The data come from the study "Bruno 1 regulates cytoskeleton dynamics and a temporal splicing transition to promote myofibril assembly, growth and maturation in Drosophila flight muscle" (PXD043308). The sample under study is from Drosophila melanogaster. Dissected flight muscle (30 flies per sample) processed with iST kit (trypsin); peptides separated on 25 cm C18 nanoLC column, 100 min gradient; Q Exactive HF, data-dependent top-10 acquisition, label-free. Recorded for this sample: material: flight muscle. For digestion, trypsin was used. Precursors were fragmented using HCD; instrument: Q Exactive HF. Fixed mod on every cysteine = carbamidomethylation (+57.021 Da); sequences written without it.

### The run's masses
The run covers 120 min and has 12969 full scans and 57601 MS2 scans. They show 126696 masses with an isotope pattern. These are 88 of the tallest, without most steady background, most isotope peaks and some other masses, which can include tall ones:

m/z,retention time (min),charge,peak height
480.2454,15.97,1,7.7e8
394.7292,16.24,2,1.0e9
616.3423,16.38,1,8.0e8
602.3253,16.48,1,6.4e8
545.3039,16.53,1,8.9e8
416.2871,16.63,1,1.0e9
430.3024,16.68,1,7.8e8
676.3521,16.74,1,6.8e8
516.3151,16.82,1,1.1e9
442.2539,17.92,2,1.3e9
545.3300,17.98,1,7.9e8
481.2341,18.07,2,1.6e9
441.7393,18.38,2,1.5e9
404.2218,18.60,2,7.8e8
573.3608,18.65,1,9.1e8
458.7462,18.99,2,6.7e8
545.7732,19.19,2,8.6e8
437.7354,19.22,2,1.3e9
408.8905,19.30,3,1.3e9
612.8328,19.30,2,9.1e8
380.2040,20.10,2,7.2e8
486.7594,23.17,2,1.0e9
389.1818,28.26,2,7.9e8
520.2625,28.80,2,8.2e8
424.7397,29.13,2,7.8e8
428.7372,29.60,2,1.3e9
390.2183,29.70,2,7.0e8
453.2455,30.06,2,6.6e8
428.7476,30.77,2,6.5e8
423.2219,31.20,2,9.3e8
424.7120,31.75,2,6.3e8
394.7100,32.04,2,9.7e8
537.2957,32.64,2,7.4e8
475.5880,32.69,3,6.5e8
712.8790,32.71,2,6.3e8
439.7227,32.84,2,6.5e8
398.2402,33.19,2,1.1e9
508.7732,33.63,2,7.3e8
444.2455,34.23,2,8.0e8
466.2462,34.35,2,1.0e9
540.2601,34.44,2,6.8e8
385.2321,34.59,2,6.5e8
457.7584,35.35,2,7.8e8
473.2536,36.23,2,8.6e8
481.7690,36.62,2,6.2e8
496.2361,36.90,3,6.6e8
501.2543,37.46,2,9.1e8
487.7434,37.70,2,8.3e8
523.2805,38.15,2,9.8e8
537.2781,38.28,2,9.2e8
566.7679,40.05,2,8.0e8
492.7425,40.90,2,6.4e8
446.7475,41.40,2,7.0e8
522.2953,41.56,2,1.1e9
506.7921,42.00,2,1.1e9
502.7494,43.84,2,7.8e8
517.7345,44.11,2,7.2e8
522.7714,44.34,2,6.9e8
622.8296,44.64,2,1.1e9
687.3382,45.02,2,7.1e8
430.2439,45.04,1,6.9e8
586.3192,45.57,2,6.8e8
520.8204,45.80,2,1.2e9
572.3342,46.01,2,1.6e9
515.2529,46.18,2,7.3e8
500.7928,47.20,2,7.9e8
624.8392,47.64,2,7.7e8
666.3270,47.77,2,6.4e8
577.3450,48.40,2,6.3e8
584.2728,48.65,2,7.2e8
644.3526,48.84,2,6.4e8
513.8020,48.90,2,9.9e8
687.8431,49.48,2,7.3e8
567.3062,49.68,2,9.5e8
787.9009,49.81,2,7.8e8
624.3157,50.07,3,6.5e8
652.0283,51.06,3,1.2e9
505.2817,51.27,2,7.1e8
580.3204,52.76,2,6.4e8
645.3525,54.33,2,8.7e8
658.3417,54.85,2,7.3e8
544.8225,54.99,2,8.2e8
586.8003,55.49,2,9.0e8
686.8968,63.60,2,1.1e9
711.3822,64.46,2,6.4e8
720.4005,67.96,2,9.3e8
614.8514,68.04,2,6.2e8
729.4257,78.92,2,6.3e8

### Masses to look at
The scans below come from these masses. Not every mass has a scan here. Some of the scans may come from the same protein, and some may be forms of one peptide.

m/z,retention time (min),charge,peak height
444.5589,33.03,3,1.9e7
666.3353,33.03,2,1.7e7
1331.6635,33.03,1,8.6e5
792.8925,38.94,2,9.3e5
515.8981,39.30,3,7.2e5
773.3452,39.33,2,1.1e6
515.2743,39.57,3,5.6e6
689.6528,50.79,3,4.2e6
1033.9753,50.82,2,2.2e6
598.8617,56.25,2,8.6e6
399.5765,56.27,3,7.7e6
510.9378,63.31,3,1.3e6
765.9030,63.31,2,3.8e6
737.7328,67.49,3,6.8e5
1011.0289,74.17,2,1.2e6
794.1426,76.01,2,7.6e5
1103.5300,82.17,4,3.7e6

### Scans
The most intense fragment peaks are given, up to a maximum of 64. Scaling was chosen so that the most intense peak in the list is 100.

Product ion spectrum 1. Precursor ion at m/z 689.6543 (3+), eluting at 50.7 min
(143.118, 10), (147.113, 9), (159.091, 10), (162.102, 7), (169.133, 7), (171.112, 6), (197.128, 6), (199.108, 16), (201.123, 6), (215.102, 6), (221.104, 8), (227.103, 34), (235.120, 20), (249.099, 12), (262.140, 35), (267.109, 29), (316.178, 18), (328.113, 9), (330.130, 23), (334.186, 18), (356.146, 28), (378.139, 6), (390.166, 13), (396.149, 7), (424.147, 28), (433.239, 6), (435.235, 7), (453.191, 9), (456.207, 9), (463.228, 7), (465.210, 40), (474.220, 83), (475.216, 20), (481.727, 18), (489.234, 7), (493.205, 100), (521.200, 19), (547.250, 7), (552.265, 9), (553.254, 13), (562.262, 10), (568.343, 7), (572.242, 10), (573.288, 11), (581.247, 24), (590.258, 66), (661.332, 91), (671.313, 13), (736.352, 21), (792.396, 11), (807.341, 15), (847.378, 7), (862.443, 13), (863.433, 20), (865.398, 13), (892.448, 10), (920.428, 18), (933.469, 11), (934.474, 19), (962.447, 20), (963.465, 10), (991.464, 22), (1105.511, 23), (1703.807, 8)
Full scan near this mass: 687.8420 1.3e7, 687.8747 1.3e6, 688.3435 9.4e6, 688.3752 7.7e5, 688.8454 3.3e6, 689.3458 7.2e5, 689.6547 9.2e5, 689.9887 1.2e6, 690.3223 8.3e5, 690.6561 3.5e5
Hits:
1. GAWEHPEIANPEYVPDDK (0.99)
Assignments:
ion	m/z
y1	147.113
imm(W)	159.091
y2	262.140
PDD internal	328.113
PEY internal	390.166
WEH internal	453.191
y4-H2O	456.207
y4	474.220
YVPD internal	475.216
y8²⁺	481.727
PEYV internal	489.234
EHPE internal	493.205
b10²⁺	553.254
y5	573.288
b5	581.247
y6	736.352
b7	807.341
y7-H2O	847.378
y7	865.398
b8	920.428
y8	962.447
a9	963.465
b9	991.464
b10	1105.511

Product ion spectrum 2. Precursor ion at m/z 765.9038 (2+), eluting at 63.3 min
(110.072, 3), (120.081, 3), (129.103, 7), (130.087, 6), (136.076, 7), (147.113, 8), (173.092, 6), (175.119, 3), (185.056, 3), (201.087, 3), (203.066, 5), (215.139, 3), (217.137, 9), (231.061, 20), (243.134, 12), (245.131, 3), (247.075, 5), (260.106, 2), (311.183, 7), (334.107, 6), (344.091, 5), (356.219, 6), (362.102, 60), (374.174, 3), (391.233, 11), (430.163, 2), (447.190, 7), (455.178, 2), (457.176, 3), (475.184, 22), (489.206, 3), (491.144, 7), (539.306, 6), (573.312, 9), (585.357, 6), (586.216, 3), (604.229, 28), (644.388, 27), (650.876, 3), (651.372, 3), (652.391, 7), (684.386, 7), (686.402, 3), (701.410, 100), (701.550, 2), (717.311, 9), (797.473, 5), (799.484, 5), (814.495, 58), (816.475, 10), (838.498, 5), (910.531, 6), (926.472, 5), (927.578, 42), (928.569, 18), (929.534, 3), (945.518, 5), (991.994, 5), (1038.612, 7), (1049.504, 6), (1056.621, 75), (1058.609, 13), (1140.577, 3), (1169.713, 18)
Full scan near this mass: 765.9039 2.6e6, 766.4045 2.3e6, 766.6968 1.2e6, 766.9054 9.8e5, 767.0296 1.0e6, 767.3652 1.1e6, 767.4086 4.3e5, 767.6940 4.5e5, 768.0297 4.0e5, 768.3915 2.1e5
Hits:
1. DDMIELLGPRPFK (0.99)
Assignments:
ion	m/z
imm(F)	120.081
y1-H2O	129.103
y1-NH3	130.087
y1	147.113
a2	203.066
IE-CO internal	215.139
MI-CO internal	217.137
b2	231.061
IE internal	243.134
MI internal	245.131
DM internal	247.075
GPR internal	311.183
a3	334.107
b3-H2O	344.091
IEL internal	356.219
b3	362.102
MIE internal	374.174
y3	391.233
a4	447.190
b4-H2O	457.176
b4	475.184
y10²⁺	585.357
b5-H2O	586.216
b5	604.229
y5	644.388
y11²⁺	650.876
y11²⁺ M+1	651.372
y6-NH3	684.386
y6	701.410
b6	717.311
y7-NH3	797.473
y7	814.495
y8	927.578
y9-H2O	1038.612
y9	1056.621
b10	1140.577
y10	1169.713

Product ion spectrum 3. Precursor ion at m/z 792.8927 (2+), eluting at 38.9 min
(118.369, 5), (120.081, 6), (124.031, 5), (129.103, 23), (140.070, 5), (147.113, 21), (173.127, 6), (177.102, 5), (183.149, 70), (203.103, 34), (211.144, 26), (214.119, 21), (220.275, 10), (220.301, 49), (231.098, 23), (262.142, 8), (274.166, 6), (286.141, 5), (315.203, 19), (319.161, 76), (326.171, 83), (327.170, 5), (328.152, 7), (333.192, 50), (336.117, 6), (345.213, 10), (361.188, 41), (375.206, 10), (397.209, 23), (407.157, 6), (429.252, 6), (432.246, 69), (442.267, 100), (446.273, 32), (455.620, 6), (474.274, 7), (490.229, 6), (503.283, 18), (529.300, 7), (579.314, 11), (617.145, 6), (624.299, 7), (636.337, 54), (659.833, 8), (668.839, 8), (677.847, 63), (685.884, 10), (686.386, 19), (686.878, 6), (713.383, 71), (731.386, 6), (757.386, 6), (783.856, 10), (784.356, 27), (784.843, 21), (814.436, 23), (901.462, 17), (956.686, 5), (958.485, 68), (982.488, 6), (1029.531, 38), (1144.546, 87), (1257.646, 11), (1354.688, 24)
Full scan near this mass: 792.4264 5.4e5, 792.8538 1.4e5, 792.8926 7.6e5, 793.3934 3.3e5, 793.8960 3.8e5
Hits:
1. TEPLDAGSTPSSPPTK (0.99)
Assignments:
ion	m/z
y1-H2O	129.103
y1	147.113
a2	203.103
b2	231.098
STP internal	286.141
PLD internal	326.171
b3	328.152
y3	345.213
PLDA internal	397.209
y4	442.267
y5	529.300
y14-H2O²⁺	668.839
y14²⁺	677.847
y7	713.383
y8	814.436
y9	901.462
y10	958.485
y11	1029.531
y12	1144.546
y13	1257.646
y14	1354.688

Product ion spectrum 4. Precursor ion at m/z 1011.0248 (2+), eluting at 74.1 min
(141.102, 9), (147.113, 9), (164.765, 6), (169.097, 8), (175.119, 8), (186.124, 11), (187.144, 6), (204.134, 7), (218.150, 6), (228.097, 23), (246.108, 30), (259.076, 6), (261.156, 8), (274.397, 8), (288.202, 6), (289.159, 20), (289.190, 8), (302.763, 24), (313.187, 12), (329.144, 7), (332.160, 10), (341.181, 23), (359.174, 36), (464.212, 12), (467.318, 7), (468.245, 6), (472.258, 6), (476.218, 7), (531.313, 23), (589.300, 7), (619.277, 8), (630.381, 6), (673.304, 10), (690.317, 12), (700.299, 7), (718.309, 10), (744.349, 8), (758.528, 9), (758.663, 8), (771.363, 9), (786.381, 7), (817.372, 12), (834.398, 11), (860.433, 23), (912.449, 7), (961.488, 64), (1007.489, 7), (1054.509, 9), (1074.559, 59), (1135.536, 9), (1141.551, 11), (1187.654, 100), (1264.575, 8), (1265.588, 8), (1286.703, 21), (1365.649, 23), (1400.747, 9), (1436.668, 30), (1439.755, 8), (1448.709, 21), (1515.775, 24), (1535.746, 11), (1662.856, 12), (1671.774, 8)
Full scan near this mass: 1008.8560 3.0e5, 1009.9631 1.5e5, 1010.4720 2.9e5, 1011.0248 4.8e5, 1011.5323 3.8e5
Hits:
1. SGTIFDNVLITDDVELAAK (0.99)
Assignments:
ion	m/z
y1	147.113
y2	218.150
b3-H2O	228.097
b3	246.108
y3	289.190
DNV internal	329.144
b4-H2O	341.181
y5	531.313
y6	630.381
b7-NH3	718.309
b8-NH3	817.372
b8	834.398
y8	860.433
y9	961.488
y10	1074.559
y11	1187.654
y12	1286.703
y13	1400.747
y14	1515.775
y15	1662.856

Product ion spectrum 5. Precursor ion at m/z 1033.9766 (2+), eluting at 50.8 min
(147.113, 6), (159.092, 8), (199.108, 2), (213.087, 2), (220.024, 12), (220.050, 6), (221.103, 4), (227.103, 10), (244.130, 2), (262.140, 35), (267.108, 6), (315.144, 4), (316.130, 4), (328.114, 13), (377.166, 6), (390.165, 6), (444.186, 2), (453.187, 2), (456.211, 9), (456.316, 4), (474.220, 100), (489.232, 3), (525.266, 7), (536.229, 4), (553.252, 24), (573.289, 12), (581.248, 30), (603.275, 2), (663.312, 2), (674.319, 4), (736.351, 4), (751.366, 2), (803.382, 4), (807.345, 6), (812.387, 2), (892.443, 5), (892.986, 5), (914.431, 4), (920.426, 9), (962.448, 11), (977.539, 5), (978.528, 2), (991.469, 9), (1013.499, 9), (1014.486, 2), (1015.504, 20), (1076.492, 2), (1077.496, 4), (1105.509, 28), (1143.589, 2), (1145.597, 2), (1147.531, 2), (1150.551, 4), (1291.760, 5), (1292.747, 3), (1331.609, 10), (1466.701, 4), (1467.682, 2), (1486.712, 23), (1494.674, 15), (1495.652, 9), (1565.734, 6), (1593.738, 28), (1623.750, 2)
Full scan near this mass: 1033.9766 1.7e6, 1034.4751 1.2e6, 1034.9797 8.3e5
The same neutral mass as scan 1, in a different charge state and at about the same time. Shared peaks include scan 1's b10, b10²⁺, y1, y2, y4, y5, y6 and y8.
Hits:
1. GAWEHPEIANPEYVPDDK (0.99)
Assignments:
ion	m/z
y1	147.113
imm(W)	159.092
PE-CO internal	199.108
PD internal	213.087
PE internal	227.103
y2-H2O	244.130
y2	262.140
EH internal	267.108
b3	315.144
WE internal	316.130
PDD internal	328.114
y3	377.166
PEY internal	390.165
b4	444.186
WEH internal	453.187
y4-H2O	456.211
y4	474.220
PEYV internal	489.232
PEIAN internal	525.266
b10²⁺	553.252
y5	573.289
b5	581.248
y6	736.351
y14-H2O²⁺	803.382
b7	807.345
y14²⁺	812.387
b8	920.426
y8	962.448
b9	991.469
y9	1076.492
b10	1105.509
y10	1147.531
b12	1331.609
y13	1486.712
b13	1494.674
a14	1565.734
b14	1593.738

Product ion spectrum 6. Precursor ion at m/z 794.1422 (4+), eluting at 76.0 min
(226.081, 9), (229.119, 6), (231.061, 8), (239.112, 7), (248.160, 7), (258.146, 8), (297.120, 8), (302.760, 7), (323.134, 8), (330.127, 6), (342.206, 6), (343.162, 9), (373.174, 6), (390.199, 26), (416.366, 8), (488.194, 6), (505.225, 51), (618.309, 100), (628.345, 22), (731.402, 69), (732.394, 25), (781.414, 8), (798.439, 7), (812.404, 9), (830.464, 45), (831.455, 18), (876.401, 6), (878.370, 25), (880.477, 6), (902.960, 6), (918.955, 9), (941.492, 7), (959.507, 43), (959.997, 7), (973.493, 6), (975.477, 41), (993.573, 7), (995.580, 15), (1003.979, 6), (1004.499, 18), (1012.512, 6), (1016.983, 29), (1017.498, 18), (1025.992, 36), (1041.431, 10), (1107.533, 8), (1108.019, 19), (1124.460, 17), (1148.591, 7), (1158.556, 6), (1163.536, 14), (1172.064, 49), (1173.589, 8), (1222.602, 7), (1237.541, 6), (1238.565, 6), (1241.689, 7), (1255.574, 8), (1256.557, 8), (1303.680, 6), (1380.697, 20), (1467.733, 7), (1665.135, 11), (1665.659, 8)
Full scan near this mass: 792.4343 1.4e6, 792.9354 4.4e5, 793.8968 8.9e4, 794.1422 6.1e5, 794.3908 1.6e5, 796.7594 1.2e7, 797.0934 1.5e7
Hits:
1. DDVYTHFYTLIVRPDNTYEVLIDNEK with an M+1 precursor (0.99)
Assignments:
ion	m/z
EV internal	229.119
b2	231.061
TH internal	239.112
y2-H2O	258.146
b3	330.127
EVL internal	342.206
IDN internal	343.162
y3-NH3	373.174
y3	390.199
y4-NH3	488.194
y4	505.225
y5	618.309
y6	731.402
b13²⁺	812.404
y7	830.464
b7	878.370
y15²⁺	902.960
y8-H2O	941.492
y8	959.507
b16²⁺	975.477
b17-H2O²⁺	1016.983
b17-NH3²⁺	1017.498
b17²⁺	1025.992
b8	1041.431
b18²⁺	1107.533
b9-H2O	1124.460
b19-NH3²⁺	1163.536
b19²⁺	1172.064
b10-H2O	1237.541
b10	1255.574
b12	1467.733

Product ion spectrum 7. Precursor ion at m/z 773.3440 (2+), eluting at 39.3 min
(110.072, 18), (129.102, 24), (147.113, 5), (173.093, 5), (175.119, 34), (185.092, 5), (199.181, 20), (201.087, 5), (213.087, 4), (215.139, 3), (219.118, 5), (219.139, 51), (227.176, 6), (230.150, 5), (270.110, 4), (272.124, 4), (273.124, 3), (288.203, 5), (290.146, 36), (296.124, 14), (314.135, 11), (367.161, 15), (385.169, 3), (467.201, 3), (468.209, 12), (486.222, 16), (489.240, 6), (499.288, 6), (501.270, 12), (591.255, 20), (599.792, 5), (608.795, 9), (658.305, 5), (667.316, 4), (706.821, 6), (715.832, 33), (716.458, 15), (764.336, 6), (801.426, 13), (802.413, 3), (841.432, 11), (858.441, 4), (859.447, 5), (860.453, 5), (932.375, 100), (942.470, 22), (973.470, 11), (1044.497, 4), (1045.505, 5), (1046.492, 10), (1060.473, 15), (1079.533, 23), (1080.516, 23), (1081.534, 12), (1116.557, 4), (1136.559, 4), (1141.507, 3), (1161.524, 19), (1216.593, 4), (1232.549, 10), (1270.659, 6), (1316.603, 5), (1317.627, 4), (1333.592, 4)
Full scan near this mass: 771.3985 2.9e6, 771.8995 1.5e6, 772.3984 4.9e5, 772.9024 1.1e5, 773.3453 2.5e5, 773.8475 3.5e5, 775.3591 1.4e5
Hits:
1. DPTATKPEDWDDR (0.99)
Assignments:
ion	m/z
TA internal	173.093
y1	175.119
a2	185.092
b2	213.087
TK internal	230.150
y2-NH3	273.124
y2	290.146
b3-H2O	296.124
b3	314.135
b4-H2O	367.161
b4	385.169
b5-H2O	468.209
b5	486.222
PTATK internal	499.288
y4	591.255
y11-H2O²⁺	658.305
y11²⁺	667.316
y12-H2O²⁺	706.821
y12²⁺	715.832
parent-H2O²⁺	764.336
y7	932.375
y8	1060.473
b10	1141.507
y9	1161.524
y10	1232.549
y11	1333.592

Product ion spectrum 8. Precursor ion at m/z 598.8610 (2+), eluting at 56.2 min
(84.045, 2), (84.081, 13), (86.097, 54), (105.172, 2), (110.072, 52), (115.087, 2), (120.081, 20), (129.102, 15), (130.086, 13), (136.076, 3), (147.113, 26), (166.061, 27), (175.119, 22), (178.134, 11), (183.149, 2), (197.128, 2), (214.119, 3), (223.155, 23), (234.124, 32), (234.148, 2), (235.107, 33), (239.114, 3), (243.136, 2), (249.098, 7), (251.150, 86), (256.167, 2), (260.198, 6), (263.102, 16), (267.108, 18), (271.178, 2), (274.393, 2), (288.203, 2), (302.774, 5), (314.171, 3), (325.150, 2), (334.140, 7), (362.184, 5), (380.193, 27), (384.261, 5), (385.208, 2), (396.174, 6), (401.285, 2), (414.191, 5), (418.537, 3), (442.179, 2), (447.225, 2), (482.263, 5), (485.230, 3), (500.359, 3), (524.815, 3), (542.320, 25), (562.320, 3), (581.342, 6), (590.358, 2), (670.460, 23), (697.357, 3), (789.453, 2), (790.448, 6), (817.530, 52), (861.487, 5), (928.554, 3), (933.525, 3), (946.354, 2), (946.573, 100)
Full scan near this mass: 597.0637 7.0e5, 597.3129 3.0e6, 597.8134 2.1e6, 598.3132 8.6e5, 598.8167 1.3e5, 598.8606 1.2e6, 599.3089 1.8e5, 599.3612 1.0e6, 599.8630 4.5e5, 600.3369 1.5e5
Hits:
1. LHEFAVVLLR (0.99)
Assignments:
ion	m/z
imm(E-H2O)	84.045
imm(L/I)	86.097
imm(H)	110.072
imm(F)	120.081
y1	175.119
a2	223.155
HE-CO internal	239.114
HE-H2O internal	249.098
b2	251.150
HE internal	267.108
y2-NH3	271.178
y2	288.203
b3-H2O	362.184
b3	380.193
y3-NH3	384.261
y3	401.285
EFAV internal	447.225
y4	500.359
y9²⁺	542.320
y6	670.460
y7	817.530
y8-H2O	928.554
y8	946.573

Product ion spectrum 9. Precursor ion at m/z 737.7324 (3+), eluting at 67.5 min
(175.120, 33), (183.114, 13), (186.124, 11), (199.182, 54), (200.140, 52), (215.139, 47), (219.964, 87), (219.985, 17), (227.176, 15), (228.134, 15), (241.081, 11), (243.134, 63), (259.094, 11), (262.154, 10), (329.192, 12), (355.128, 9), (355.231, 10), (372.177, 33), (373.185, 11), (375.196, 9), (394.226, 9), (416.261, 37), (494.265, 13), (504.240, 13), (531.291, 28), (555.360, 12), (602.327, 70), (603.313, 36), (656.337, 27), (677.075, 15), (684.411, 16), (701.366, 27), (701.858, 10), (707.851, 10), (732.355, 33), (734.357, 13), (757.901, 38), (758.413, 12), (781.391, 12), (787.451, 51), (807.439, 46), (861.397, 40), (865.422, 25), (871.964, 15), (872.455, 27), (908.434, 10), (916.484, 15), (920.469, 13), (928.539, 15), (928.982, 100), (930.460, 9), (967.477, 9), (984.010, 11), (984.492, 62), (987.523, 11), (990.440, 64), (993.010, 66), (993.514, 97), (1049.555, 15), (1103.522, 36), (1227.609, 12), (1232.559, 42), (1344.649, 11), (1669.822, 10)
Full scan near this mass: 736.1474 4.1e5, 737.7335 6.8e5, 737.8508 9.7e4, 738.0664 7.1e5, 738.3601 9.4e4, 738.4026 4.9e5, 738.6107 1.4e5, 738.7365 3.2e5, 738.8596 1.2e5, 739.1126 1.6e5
Hits:
1. LLQNEVLSRDDMIELLGPR (0.99)
Assignments:
ion	m/z
y1	175.120
a2	199.182
b2	227.176
y3	329.192
b3	355.231
y5	555.360
y6	684.411
y12²⁺	701.366
b12²⁺	707.851
y13²⁺	757.901
y14²⁺	807.439
y15²⁺	871.964
y16-NH3²⁺	920.469
y8	928.539
y16²⁺	928.982
y17-H2O²⁺	984.010
y17-NH3²⁺	984.492
y17²⁺	993.010
y17²⁺ M+1	993.514
y18²⁺	1049.555

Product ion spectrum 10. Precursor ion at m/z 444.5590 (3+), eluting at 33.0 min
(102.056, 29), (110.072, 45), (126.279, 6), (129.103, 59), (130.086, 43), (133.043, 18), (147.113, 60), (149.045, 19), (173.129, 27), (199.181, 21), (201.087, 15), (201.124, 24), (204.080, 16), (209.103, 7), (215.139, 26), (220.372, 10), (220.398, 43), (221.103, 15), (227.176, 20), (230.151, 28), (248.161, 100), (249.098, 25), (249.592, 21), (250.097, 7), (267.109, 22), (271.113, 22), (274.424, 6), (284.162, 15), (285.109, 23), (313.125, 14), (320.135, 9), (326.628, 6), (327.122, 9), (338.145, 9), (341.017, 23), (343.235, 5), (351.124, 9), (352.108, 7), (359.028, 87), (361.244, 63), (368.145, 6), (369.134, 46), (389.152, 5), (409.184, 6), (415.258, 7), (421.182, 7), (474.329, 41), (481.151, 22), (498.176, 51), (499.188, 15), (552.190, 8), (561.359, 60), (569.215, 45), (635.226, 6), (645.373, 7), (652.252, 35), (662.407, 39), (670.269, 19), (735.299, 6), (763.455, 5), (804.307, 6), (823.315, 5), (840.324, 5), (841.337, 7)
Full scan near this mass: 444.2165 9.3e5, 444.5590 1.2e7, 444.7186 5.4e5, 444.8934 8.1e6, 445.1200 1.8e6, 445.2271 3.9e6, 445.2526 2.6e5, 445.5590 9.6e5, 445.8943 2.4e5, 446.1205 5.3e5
Hits:
1. CAHEATTSLLTK (0.99)
Assignments:
ion	m/z
imm(E)	102.056
imm(H)	110.072
y1-H2O	129.103
y1-NH3	130.086
a1	133.043
y1	147.113
SL-CO internal	173.129
LL-CO internal	199.181
EA internal	201.087
SL internal	201.124
a2	204.080
AH internal	209.103
LT internal	215.139
LL internal	227.176
y2-H2O	230.151
y2	248.161
HE-H2O internal	249.098
b4²⁺	249.592
HE internal	267.109
b5²⁺	285.109
AHE-H2O internal	320.135
b6-H2O²⁺	326.628
AHE internal	338.145
y3-H2O	343.235
b3-H2O	351.124
y3	361.244
b3	369.134
AHEA internal	409.184
TSLL internal	415.258
y4	474.329
b4	498.176
y5	561.359
b5	569.215
b6-H2O	652.252
y6	662.407
y7	763.455
b8-H2O	840.324

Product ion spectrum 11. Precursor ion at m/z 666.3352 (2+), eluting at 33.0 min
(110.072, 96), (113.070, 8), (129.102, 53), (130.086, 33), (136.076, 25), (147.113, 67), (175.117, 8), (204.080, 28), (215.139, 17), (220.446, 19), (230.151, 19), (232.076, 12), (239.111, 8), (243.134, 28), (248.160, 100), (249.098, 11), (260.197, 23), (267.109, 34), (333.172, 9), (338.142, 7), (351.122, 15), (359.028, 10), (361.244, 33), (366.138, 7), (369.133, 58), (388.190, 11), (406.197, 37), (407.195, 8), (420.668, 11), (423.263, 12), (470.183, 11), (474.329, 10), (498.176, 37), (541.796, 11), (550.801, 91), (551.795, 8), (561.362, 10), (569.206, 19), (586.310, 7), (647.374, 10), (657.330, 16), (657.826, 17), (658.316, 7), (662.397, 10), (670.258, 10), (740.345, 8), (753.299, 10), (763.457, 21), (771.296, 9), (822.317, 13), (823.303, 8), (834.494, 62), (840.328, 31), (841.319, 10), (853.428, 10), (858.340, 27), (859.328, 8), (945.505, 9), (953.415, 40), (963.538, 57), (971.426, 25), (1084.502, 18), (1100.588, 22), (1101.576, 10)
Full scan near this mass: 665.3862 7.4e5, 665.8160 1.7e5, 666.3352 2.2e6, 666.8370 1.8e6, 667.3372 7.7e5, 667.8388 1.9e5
The same neutral mass as scan 10, at another charge and at about the same time. Shared peaks include scan 10's b5, y1, y2, y3, y4, y5, y6 and y7.
Hits:
1. CAHEATTSLLTK (0.99)
Assignments:
ion	m/z
imm(H)	110.072
y1-H2O	129.102
y1-NH3	130.086
y1	147.113
a2	204.080
LT internal	215.139
y2-H2O	230.151
b2	232.076
HE-CO internal	239.111
y2	248.160
HE-H2O internal	249.098
HE internal	267.109
b3-H2O	351.122
y3	361.244
b3	369.133
b8-H2O²⁺	420.668
a4	470.183
y4	474.329
b4	498.176
y10-H2O²⁺	541.796
y10²⁺	550.801
y5	561.362
b5	569.206
y11²⁺	586.310
parent-H2O²⁺	657.330
parent-NH3²⁺	657.826
y6	662.397
b6	670.258
b7-H2O	753.299
y7	763.457
b7	771.296
y8	834.494
b8-H2O	840.328
b8	858.340
b9-H2O	953.415
y9	963.538
b9	971.426
b10	1084.502
y10	1100.588

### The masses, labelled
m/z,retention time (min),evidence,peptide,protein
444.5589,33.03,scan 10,CAHEATTSLLTK,Afg3l2
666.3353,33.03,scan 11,CAHEATTSLLTK,Afg3l2
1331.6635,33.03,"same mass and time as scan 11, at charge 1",CAHEATTSLLTK,Afg3l2
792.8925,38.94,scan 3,TEPLDAGSTPSSPPTK,Afg3l2
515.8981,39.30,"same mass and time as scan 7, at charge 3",DPTATKPEDWDDR,Calr
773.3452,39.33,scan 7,DPTATKPEDWDDR,Calr
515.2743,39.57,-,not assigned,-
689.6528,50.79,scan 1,GAWEHPEIANPEYVPDDK,Calr
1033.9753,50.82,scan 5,GAWEHPEIANPEYVPDDK,Calr
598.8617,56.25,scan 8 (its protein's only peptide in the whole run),LHEFAVVLLR,Zasp66 (rests on one peptide)
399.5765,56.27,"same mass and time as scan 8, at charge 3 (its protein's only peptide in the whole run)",LHEFAVVLLR,Zasp66 (rests on one peptide)
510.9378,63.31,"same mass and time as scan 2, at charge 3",DDMIELLGPRPFK,Afg3l2
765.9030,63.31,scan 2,DDMIELLGPRPFK,Afg3l2
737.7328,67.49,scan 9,LLQNEVLSRDDMIELLGPR,Afg3l2
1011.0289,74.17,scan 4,SGTIFDNVLITDDVELAAK,Calr
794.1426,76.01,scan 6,DDVYTHFYTLIVRPDNTYEVLIDNEK with an M+1 precursor,Calr
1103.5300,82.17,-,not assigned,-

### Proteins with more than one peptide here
- Scans 1, 4, 5, 6 and 7: 4 peptides of Calreticulin (Calr, P29413). These scans cover residues 165-190, 210-222, 287-304 and 323-341 of its 406 residues.
- Scans 2, 3, 9, 10 and 11: 4 peptides of AFG3 like matrix AAA peptidase subunit 2, isoform A (Afg3l2, Q8T4G5). These scans cover residues 725-736, 748-769 and 804-819 of its 826 residues.